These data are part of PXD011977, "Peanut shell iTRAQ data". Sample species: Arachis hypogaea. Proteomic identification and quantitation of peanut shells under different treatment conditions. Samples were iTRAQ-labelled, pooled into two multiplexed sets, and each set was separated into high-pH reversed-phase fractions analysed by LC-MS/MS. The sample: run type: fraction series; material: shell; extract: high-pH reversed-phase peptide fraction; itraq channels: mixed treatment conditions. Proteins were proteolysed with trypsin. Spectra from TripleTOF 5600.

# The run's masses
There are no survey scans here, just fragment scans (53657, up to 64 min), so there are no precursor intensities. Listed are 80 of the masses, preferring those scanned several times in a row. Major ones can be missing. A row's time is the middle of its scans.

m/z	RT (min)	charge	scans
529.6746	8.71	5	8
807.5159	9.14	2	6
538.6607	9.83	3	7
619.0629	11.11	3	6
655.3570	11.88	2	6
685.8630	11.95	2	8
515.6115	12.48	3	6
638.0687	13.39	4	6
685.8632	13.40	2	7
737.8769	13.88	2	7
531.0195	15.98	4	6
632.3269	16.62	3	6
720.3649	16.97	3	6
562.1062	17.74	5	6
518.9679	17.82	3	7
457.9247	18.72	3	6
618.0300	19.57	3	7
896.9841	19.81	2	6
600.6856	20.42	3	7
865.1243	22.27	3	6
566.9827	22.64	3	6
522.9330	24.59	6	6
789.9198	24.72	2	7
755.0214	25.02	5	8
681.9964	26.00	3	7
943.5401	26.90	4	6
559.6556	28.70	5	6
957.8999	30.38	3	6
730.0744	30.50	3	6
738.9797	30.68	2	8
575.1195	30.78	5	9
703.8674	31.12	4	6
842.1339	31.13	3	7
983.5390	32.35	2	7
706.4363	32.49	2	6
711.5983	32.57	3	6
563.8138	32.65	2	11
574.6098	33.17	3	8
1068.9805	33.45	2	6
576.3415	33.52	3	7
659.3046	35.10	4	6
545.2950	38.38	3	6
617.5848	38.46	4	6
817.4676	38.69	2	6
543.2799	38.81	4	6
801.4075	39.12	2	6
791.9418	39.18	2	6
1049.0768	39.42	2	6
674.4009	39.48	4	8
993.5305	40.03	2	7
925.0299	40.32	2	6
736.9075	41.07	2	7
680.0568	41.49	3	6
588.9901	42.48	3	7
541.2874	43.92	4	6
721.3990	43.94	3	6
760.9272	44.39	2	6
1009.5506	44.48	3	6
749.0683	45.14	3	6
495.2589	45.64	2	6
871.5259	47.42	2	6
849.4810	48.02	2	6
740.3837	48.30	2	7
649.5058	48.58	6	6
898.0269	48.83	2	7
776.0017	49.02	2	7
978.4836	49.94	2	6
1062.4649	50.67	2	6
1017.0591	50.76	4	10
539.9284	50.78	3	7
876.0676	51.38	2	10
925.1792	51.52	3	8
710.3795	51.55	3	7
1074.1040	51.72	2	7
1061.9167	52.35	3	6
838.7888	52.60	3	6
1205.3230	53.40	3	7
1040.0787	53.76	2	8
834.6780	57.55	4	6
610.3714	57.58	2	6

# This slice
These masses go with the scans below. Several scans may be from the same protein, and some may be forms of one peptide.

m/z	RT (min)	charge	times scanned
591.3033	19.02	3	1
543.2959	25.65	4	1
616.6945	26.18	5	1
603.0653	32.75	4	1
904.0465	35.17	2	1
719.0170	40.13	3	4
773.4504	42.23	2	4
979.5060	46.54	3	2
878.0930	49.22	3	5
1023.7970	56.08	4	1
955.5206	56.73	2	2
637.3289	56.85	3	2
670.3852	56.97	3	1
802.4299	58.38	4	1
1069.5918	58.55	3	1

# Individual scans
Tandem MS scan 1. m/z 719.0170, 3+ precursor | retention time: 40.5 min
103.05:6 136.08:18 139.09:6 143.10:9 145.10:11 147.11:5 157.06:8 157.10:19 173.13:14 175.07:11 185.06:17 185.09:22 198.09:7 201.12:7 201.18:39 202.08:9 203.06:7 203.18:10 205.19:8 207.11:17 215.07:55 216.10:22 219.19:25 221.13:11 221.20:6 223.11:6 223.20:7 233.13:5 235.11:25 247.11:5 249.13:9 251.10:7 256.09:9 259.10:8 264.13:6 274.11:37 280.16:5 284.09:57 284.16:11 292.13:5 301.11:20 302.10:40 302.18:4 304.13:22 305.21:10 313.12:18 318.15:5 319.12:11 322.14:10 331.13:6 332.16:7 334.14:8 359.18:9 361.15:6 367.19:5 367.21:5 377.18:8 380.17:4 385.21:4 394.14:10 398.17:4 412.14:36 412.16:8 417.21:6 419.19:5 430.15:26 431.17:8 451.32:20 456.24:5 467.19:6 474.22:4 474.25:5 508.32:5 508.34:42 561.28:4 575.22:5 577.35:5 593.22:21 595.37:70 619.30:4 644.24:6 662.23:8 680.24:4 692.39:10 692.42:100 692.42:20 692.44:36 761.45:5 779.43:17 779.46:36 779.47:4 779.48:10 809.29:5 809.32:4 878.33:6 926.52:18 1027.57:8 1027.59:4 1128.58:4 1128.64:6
What it could be:
1. [Acetyl]-GDSQYSFSLTTFSPSGK[iTRAQ8plex]: 99%
Matched peaks:
595.37 y_3
284.09 b_3-H2O
215.07 b_2
508.34 y_2
302.10 b_3
274.11 a_3
412.14 b_4-H2O
779.46 y_5
430.15 b_4
304.13 internal-SFS-H2O
593.22 b_5
692.42 y_4
451.32 y_1
136.08 imm Y
926.52 y_6
322.14 internal-SFS
1027.57 y_7
662.23 b_6-H2O
332.16 internal-FSP
1128.64 y_8
575.22 b_5-H2O
761.45 y_5-H2O
419.19 internal-FSPS
398.17 internal-YSF
809.32 b_7-H2O

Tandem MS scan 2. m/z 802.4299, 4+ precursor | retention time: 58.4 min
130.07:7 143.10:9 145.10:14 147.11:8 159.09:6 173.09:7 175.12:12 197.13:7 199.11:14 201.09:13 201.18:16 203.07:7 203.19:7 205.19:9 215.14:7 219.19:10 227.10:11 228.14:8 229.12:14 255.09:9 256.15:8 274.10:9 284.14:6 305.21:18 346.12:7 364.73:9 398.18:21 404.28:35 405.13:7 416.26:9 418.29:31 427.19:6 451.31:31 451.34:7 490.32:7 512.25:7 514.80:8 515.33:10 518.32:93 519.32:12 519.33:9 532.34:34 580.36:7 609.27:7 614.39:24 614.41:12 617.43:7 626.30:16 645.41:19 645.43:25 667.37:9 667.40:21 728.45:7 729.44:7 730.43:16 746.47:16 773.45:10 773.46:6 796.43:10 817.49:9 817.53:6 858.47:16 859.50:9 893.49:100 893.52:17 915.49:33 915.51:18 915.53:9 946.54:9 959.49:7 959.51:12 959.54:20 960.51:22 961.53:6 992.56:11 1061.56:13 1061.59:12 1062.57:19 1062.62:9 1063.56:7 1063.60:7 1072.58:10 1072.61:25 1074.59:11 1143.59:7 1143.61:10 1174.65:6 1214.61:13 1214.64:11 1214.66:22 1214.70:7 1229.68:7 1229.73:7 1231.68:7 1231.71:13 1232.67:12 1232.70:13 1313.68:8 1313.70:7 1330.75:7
What it could be:
1. [iTRAQ8plex]-VNPWNIDAVAEAMDSALIVPESEK[iTRAQ8plex]: 99%
Matched peaks:
893.49 y_5
518.32 b_2
404.28 b_1
451.31 y_1
667.40 y_3
398.18 internal-NPW
915.51 b_5
305.21 intact tag
1214.64 b_8
992.56 y_6
1143.61 b_7
796.43 y_4
274.10 internal-DSA
1313.70 b_9
490.32 a_2
346.12 internal-ESE
580.36 y_2
159.09 imm W
Probably co-isolated: [iTRAQ8plex]-INITAEDLGVITEDVVQLR (3+), giving y_1 175.12, y_3 416.26, b_4 746.47, y_7 858.47, y_8 959.51, b_8 1174.65, b_9 1231.68, b_10 1330.75

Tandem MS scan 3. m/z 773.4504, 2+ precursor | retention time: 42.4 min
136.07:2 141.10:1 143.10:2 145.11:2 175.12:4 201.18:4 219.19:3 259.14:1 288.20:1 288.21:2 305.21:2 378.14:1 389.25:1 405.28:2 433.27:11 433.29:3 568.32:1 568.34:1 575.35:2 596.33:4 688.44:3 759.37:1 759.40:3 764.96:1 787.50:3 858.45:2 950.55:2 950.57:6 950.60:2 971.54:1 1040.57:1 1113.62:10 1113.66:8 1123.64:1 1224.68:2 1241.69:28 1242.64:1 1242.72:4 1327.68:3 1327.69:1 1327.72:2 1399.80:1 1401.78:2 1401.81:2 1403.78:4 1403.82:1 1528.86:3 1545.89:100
What it could be:
1. [iTRAQ8plex]-QYYVLSVLTR: 99%
Matched peaks:
1545.89 prec
433.27 b_1
1113.62 y_9
950.57 y_8
175.12 y_1
596.33 b_2
688.44 y_6
759.40 b_3
787.50 y_7
305.21 intact tag
136.07 imm Y
858.45 b_4
405.28 a_1
575.35 y_5
259.14 y_2-NH3
1040.57 b_6-H2O
971.54 b_5
568.34 a_2
389.25 y_3

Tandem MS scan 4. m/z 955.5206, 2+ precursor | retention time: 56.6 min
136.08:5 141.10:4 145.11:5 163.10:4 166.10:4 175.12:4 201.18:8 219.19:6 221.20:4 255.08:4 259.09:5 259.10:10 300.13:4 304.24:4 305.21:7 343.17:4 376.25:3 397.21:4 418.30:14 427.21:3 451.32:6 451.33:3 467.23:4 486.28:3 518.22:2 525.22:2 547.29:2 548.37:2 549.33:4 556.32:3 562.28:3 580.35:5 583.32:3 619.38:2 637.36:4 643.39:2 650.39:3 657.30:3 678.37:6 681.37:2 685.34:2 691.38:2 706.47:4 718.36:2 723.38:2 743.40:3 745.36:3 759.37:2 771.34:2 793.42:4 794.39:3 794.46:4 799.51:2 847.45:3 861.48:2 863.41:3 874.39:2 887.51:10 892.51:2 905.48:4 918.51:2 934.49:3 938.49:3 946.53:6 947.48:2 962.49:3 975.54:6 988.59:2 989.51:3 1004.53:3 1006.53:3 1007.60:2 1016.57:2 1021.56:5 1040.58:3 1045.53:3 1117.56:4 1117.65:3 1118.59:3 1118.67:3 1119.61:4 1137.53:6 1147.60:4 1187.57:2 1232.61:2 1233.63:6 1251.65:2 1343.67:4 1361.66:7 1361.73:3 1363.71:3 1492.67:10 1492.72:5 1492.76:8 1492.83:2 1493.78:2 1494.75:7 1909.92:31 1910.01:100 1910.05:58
What it could be:
1. [iTRAQ8plex]-LMEDTENLLMQIR: 90%
Matched peaks:
418.30 b_1
887.51 y_7
1361.66 y_11
1494.75 b_10
305.21 intact tag
678.37 b_3
1137.53 b_7
1492.72 y_12
549.33 b_2
793.42 b_4
175.12 y_1
1343.67 y_11-H2O
1363.71 b_9
650.39 a_3
1016.57 y_8
547.29 y_4
1232.61 y_10

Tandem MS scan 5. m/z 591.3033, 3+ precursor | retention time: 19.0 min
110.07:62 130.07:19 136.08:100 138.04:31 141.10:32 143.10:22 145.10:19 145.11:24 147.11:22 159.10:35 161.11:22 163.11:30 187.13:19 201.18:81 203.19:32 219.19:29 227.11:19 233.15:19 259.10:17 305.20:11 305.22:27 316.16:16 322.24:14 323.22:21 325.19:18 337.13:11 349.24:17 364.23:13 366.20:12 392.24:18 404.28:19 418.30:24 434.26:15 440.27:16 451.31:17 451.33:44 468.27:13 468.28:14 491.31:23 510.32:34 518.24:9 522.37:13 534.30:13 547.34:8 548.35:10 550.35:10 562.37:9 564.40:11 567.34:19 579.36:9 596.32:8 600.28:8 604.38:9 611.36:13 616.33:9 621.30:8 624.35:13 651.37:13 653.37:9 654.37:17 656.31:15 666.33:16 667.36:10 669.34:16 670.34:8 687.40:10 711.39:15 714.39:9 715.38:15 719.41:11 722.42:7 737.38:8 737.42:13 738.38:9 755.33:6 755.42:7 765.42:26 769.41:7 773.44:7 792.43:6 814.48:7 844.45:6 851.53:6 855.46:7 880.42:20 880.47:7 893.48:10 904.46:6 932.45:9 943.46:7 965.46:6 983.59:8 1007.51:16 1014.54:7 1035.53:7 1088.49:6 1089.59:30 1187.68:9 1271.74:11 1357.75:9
What it could be:
1. [iTRAQ8plex]-YVSTHDVAYWAR: 75%
2. anything else: 25%
Matched peaks:
136.08 imm Y
110.07 imm H
567.34 b_2
654.37 b_3
666.33 y_5
1007.51 b_6
468.27 b_1
737.42 b_4-H2O
755.42 b_4

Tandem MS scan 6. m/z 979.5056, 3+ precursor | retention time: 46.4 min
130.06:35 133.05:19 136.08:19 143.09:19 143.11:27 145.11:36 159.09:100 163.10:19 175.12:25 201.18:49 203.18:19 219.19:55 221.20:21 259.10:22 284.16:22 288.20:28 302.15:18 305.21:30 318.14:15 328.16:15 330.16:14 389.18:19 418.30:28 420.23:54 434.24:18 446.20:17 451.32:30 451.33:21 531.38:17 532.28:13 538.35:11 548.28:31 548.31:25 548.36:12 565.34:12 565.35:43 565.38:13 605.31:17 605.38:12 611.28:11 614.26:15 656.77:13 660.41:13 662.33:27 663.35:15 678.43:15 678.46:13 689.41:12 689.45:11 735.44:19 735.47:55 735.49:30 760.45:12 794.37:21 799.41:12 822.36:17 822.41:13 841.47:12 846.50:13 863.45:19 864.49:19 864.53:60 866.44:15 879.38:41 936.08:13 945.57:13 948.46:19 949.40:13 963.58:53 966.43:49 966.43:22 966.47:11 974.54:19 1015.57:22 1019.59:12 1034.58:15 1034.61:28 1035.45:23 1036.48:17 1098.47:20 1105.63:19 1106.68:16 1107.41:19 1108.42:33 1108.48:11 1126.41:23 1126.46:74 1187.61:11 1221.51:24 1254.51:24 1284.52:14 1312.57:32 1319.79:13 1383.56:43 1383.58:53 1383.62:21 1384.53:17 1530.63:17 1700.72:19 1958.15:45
What it could be:
1. [iTRAQ8plex]-DQGGC[Carbamidomethyl]GSC[Carbamidomethyl]WAFSTIAAVEGINK[iTRAQ8plex]: 99%
Matched peaks:
159.09 imm W
1126.46 b_8
735.47 y_4
420.23 b_1
963.58 y_6
1383.58 b_10
966.43 b_7
565.35 y_2
879.38 b_6
1108.42 b_8-H2O
451.32 y_1
1034.61 y_7
662.33 b_4
548.31 b_2
864.49 y_5
1700.72 b_13-H2O
605.31 b_3
822.36 b_5
1530.63 b_11
945.57 y_6-H2O
660.41 y_10^2+
1319.79 y_10
949.40 b_7-NH3
846.50 y_5-H2O

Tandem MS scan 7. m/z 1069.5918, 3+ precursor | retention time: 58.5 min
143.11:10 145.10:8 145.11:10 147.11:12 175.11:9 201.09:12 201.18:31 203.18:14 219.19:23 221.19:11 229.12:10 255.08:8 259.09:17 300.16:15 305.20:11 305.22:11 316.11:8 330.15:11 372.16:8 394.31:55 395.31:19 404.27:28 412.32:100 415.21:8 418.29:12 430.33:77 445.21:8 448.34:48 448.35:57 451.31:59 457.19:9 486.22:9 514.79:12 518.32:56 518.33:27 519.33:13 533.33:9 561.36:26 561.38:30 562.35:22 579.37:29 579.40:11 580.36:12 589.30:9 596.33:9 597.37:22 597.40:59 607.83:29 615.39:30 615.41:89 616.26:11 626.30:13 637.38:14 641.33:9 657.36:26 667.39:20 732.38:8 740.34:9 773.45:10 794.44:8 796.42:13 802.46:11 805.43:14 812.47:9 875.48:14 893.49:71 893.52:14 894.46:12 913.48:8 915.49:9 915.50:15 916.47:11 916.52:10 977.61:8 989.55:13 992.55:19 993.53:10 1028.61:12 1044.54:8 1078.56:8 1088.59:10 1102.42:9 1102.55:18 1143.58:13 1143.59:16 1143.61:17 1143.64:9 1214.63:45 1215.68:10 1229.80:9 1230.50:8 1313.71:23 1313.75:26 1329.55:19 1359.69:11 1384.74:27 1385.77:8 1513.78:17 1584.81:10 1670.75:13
Same neutral mass as scan 2, in a different charge state and at about the same time. Shared peaks include that scan's b_8, b_9, y_1, y_2, y_3, y_4, y_5 and y_6.
What it could be:
1. [iTRAQ8plex]-VNPWNIDAVAEAMDSALIVPESEK[iTRAQ8plex]: 99%
Matched peaks:
893.49 y_5
451.31 y_1
518.32 b_2
1214.63 b_8
404.27 b_1
1384.74 b_10
1313.71 b_9
562.35 y_2-H2O
597.37 b_3-H2O
667.39 y_3
992.55 y_6
1513.78 b_11
1143.61 b_7
915.50 b_5
300.16 internal-IDA
875.48 y_5-H2O
796.42 y_4
580.36 y_2
1584.81 b_12
1088.59 y_7-NH3

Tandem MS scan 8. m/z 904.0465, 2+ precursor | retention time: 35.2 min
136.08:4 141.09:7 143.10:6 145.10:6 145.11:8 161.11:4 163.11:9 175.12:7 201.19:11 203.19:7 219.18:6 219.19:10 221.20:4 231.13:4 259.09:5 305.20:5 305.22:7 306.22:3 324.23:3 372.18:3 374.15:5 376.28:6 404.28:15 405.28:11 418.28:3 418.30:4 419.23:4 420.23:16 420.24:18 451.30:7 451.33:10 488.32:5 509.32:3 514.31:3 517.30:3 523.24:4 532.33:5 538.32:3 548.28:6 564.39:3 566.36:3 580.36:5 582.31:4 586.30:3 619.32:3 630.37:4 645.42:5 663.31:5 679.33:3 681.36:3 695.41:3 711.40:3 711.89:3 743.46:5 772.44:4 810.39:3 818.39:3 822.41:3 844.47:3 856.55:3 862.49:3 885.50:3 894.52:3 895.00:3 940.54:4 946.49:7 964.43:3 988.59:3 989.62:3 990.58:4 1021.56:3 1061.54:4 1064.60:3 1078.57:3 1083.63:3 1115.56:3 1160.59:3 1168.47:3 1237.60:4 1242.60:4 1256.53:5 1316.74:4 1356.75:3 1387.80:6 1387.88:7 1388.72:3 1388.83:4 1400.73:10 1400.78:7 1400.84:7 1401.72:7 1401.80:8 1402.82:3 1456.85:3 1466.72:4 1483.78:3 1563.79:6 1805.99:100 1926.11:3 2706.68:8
What it could be:
1. [iTRAQ8plex]-DPLIIEELEK[iTRAQ8plex]: 90%
Matched peaks:
420.24 b_1
1387.80 y_9
743.46 b_4
580.36 y_2
630.37 b_3
1356.75 b_9
1064.60 y_6
517.30 b_2
856.55 b_5

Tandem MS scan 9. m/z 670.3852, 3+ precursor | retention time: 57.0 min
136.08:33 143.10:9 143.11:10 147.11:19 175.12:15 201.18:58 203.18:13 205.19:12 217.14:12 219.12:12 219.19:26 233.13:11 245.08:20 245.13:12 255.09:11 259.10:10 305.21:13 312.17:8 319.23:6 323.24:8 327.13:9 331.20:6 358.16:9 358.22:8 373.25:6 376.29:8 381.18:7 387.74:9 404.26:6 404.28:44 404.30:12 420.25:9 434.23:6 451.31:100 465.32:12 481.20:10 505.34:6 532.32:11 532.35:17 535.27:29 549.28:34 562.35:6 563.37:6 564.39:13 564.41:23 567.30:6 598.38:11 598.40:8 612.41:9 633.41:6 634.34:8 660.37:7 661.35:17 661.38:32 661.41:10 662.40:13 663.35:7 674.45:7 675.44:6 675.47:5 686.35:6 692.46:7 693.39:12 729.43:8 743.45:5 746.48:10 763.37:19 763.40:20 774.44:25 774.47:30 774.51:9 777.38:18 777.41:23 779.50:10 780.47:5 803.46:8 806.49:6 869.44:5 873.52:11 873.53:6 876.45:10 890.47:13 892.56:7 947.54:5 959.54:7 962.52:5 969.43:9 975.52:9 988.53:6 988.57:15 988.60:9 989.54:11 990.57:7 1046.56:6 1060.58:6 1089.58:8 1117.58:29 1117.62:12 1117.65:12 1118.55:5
What it could be:
1. [iTRAQ8plex]-VQELVDELSQLK[iTRAQ8plex]: 99%
Matched peaks:
451.31 y_1
404.28 b_1
661.38 b_3
774.47 b_4
564.41 y_2
532.35 b_2
988.57 b_6
305.21 intact tag
1117.62 b_7
779.50 y_4
746.48 a_4
376.29 a_1
803.46 y_11^2+
674.45 y_3-H2O
692.46 y_3
675.44 y_3-NH3
873.53 b_5

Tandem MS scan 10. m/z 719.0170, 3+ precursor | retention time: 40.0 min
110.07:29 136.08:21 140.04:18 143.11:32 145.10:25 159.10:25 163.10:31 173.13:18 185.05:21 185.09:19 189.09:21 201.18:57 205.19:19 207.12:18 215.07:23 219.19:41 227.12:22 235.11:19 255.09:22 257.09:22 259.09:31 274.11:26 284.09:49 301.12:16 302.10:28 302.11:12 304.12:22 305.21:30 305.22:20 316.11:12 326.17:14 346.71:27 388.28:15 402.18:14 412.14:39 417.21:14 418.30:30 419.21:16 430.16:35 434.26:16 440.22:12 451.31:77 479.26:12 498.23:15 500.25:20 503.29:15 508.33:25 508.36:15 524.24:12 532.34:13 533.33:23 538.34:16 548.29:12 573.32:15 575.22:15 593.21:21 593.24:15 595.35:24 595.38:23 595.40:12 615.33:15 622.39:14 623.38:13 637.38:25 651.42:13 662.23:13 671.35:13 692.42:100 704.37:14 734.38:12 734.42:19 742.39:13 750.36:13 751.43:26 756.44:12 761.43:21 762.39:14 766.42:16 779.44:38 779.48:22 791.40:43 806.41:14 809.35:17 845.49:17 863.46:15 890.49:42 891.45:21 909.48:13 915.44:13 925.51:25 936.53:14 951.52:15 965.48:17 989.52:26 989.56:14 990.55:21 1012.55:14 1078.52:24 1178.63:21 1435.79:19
The same precursor as scan 1. The peaks in common include scan 1's b_3, b_5, y_1, y_3 and y_4.
What it could be:
1. [Acetyl]-GDSQYSFSLTTFSPSGK[iTRAQ8plex]: 90%
Matched peaks:
692.42 y_4
451.31 y_1
284.09 b_3-H2O
412.14 b_4-H2O
430.16 b_4
302.10 b_3
346.71 y_4^2+
595.38 y_3
593.21 b_5
761.43 y_5-H2O
863.46 y_13^2+
662.23 b_6-H2O

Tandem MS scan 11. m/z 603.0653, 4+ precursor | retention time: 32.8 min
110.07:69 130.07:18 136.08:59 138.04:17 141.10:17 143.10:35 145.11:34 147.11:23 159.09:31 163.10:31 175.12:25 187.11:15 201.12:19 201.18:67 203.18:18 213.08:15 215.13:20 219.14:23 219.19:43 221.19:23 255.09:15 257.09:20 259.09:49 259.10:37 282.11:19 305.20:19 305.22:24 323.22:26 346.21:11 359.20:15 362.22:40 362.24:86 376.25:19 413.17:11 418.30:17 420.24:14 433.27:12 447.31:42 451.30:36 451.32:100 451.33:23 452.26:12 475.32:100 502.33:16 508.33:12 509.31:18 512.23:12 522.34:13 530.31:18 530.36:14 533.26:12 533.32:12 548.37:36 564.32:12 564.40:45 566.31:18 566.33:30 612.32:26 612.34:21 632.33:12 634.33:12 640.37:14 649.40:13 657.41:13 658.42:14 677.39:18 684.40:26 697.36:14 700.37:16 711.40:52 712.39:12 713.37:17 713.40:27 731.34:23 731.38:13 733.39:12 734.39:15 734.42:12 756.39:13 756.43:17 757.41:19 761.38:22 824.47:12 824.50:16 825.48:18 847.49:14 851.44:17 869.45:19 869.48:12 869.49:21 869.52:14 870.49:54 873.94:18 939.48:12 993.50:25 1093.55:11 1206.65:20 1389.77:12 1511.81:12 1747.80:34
What it could be:
1. [iTRAQ8plex]-GPAFGMAGVHVDGMDVLK[iTRAQ8plex]: 55%
2. anything else: 45%
Matched peaks:
451.32 y_1
362.24 b_1
110.07 imm H
564.40 y_2
993.50 b_8
677.39 b_4
713.37 b_12-H2O^2+
502.33 a_3
649.40 a_4
734.42 b_5

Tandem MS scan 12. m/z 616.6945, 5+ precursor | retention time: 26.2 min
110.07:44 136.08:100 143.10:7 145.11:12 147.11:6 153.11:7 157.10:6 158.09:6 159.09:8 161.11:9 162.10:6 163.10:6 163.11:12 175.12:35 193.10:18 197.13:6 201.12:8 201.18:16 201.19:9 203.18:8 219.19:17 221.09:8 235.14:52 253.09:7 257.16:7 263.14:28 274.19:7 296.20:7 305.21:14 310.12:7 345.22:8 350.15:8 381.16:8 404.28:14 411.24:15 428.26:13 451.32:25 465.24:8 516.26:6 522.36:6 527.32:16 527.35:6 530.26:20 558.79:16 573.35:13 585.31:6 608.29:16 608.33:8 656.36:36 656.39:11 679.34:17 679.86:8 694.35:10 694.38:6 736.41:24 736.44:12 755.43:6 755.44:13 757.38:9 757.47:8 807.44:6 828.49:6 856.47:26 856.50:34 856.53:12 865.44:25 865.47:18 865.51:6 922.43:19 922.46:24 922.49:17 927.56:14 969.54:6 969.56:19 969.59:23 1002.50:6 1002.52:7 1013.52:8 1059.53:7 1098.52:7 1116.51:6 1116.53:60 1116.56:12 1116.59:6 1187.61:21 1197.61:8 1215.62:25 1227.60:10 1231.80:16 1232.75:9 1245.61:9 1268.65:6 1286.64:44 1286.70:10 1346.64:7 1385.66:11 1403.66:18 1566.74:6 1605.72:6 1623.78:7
What it could be:
1. [iTRAQ8plex]-C[Carbamidomethyl]GTALDHGVAAVGYGTEGGHEYWIVR: 99%
Matched peaks:
136.08 imm Y
1116.53 b_8
1286.64 b_10
110.07 imm H
175.12 y_1
1215.62 b_9
922.46 b_6
736.41 y_5
1187.61 a_9
530.26 b_7^2+
1403.66 y_12
865.47 y_6
193.10 internal-GY-CO
679.34 b_11^2+
558.79 y_9^2+
305.21 intact tag
573.35 y_4
1116.56 y_9
1385.66 y_12-H2O
1227.60 y_10-H2O
694.35 b_4
757.38 b_13^2+
1245.61 y_10
159.09 imm W
1197.61 b_9-H2O
350.15 internal-YW
221.09 internal-GY
465.24 b_1
1623.78 y_14
1098.52 b_8-H2O
1059.53 b_7
253.09 internal-DH
1002.52 y_7
257.16 y_2-NH3
1346.64 y_11
310.12 internal-DHG
158.09 y_1-NH3
1002.50 y_19-NH3^2+
1566.74 y_13
1605.72 y_14-H2O
1268.65 b_10-H2O
157.10 internal-GV
807.44 b_5

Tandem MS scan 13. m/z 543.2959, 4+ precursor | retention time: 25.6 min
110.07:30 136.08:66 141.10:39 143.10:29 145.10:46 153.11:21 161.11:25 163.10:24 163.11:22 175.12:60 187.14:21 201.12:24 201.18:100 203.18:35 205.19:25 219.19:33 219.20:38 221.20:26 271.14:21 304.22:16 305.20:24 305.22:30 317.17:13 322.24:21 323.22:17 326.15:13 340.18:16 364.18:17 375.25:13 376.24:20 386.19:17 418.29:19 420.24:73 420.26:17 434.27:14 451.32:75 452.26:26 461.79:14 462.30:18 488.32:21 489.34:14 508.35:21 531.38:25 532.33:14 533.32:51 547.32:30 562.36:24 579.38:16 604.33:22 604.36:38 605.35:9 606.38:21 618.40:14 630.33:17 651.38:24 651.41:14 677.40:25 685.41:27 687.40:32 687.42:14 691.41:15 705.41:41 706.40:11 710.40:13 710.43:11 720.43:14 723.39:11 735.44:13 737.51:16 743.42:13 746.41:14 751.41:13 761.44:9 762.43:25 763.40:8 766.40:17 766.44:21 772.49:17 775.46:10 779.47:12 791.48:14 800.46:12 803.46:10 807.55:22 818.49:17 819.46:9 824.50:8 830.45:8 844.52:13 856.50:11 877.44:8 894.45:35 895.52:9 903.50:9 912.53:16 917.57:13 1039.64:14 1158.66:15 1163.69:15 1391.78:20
What it could be: not identified

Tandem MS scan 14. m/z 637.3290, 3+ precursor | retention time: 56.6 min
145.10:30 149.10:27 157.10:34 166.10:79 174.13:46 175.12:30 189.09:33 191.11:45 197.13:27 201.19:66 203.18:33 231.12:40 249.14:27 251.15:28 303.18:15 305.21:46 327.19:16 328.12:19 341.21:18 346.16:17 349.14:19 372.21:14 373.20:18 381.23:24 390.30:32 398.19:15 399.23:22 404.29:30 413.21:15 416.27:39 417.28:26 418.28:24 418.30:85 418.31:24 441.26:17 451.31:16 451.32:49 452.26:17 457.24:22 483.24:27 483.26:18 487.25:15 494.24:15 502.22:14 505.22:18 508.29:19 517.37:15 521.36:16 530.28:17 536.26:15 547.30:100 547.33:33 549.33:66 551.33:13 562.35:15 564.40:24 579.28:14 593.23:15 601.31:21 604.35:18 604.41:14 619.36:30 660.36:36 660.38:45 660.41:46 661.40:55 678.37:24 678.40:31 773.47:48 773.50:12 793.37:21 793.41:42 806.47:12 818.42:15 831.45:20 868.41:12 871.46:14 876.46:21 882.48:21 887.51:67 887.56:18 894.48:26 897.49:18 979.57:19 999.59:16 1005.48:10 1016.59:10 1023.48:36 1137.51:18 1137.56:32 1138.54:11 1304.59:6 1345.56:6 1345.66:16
Same neutral mass as scan 4, in a different charge state and at about the same time. Recurring here: that scan's b_1, b_2, b_3, b_4, y_4 and y_7.
What it could be:
1. [iTRAQ8plex]-LMEDTENLLMQIR: 99%
Matched peaks:
547.30 y_4
418.30 b_1
887.51 y_7
549.33 b_2
773.47 y_6
305.21 intact tag
660.38 y_5
793.41 b_4
416.27 y_3
660.36 b_3-H2O
1023.48 b_6
390.30 a_1
678.37 b_3
399.23 y_3-NH3
876.46 b_5-H2O
530.28 y_4-NH3
1005.48 b_6-H2O

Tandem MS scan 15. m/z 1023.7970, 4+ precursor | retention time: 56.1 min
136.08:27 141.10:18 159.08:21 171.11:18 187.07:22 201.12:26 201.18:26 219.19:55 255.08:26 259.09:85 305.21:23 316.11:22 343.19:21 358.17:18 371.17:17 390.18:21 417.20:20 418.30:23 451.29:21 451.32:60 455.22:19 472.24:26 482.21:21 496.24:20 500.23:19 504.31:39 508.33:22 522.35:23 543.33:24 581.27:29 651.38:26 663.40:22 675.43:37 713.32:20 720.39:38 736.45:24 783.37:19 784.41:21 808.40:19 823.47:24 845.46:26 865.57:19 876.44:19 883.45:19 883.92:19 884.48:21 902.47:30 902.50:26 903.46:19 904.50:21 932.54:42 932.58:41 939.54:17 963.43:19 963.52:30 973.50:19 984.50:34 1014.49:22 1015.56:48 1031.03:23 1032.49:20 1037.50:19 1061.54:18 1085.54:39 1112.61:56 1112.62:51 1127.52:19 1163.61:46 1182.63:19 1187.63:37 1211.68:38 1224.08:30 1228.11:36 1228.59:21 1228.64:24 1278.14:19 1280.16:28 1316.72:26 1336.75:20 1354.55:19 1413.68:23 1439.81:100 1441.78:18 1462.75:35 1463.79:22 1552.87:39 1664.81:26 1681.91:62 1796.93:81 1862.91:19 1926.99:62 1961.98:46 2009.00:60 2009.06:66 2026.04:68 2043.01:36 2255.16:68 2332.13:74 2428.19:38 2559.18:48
What it could be:
1. [iTRAQ8plex]-QAFFGETQAEGGFDANVVATANILESSTPVIDGK[iTRAQ8plex]: 90%
Matched peaks:
451.32 y_1
932.58 y_6
504.31 b_2
1085.54 b_7
984.50 b_6
651.38 b_3
736.45 y_4
1413.68 b_10
508.33 y_2
1336.75 y_10

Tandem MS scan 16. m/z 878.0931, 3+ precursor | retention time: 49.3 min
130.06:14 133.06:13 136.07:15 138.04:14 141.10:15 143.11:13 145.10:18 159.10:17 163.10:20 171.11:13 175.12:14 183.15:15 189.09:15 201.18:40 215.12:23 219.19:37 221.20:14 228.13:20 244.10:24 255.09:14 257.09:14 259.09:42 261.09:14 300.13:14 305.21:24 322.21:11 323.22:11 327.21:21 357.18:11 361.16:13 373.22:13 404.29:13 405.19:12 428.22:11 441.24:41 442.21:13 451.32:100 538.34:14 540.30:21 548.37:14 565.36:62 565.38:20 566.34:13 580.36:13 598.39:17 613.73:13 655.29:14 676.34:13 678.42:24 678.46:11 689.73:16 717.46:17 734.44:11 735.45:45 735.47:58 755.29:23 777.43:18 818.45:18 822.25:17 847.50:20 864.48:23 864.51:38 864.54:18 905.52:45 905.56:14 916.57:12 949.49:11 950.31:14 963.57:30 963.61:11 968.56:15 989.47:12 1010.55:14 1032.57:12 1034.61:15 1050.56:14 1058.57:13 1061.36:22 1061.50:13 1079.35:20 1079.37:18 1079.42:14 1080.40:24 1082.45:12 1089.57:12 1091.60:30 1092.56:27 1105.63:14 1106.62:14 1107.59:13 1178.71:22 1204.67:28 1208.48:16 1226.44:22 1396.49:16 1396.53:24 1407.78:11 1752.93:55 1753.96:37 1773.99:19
Compared with scan 6, the neutral mass is about 304.24 Da lighter. Shared peaks include scan 6's y_1, y_2, y_4, y_5, y_6 and y_7.
What it could be:
1. DQGGC[Carbamidomethyl]GSC[Carbamidomethyl]WAFSTIAAVEGINK[iTRAQ8plex]: 99%
Matched peaks:
451.32 y_1
565.36 y_2
735.47 y_4
864.51 y_5
963.57 y_6
244.10 b_2
305.21 intact tag
1226.44 b_11
1061.36 b_10-H2O
1079.37 b_10
717.46 y_4-H2O
822.25 b_8
1396.49 b_13-H2O
1034.61 y_7
405.19 internal-WAF
678.46 y_3

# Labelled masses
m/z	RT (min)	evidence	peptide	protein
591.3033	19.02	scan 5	[iTRAQ8plex]-YVSTHDVAYWAR (uncertain)	alpha,alpha-trehalose-phosphate synthase (UDP-forming) (A0A6B9VFY2), if the peptide is right
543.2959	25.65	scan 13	unknown	-
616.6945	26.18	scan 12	[iTRAQ8plex]-C[Carbamidomethyl]GTALDHGVAAVGYGTEGGHEYWIVR	Cysteine proteinase (A0A445CXS3)
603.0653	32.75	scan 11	[iTRAQ8plex]-GPAFGMAGVHVDGMDVLK[iTRAQ8plex] (uncertain)	a variant or close relative of Pyruvate dehydrogenase E1 component subunit alpha (A0A445EHL8), if the peptide is right
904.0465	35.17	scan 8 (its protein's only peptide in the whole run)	[iTRAQ8plex]-DPLIIEELEK[iTRAQ8plex]	Uncharacterized protein (A0A445D8C7) (rests on one peptide)
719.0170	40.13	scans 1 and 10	[Acetyl]-GDSQYSFSLTTFSPSGK[iTRAQ8plex]	Proteasome alpha-type subunits domain-containing protein (A0A445CH21)
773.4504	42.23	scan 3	[iTRAQ8plex]-QYYVLSVLTR	23 kDa subunit of oxygen evolving system of photosystem II (A0A445C3W5)
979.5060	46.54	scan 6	[iTRAQ8plex]-DQGGC[Carbamidomethyl]GSC[Carbamidomethyl]WAFSTIAAVEGINK[iTRAQ8plex]	Cysteine proteinase (A0A445CXS3)
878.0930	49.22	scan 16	DQGGC[Carbamidomethyl]GSC[Carbamidomethyl]WAFSTIAAVEGINK[iTRAQ8plex]	Cysteine proteinase (A0A445CXS3)
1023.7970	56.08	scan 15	[iTRAQ8plex]-QAFFGETQAEGGFDANVVATANILESSTPVIDGK[iTRAQ8plex]	a variant or close relative of 23 kDa subunit of oxygen evolving system of photosystem II (A0A445C3W5)
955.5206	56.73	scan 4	[iTRAQ8plex]-LMEDTENLLMQIR	NAB domain-containing protein (A0A445DUA0)
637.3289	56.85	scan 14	[iTRAQ8plex]-LMEDTENLLMQIR	NAB domain-containing protein (A0A445DUA0)
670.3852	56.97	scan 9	[iTRAQ8plex]-VQELVDELSQLK[iTRAQ8plex]	NAB domain-containing protein (A0A445DUA0)
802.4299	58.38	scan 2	[iTRAQ8plex]-VNPWNIDAVAEAMDSALIVPESEK[iTRAQ8plex]	alpha,alpha-trehalose-phosphate synthase (UDP-forming) (A0A6B9VFY2)
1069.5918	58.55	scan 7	[iTRAQ8plex]-VNPWNIDAVAEAMDSALIVPESEK[iTRAQ8plex]	alpha,alpha-trehalose-phosphate synthase (UDP-forming) (A0A6B9VFY2)

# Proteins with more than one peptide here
- Scans 3 and 15: 2 peptides of 23 kDa subunit of oxygen evolving system of photosystem II (Ahy_A07g031437, A0A445C3W5) or of its close relatives.
- Scans 4, 9 and 14: 2 peptides of NAB domain-containing protein (Ahy_A03g012801, A0A445DUA0). These scans cover residues 329-340 and 722-734 of its 1275 residues.
- Scans 6, 12 and 16: 2 peptides of Cysteine proteinase (Ahy_A06g030910, A0A445CXS3). These scans cover residues 156-177 and 293-318 of its 465 residues.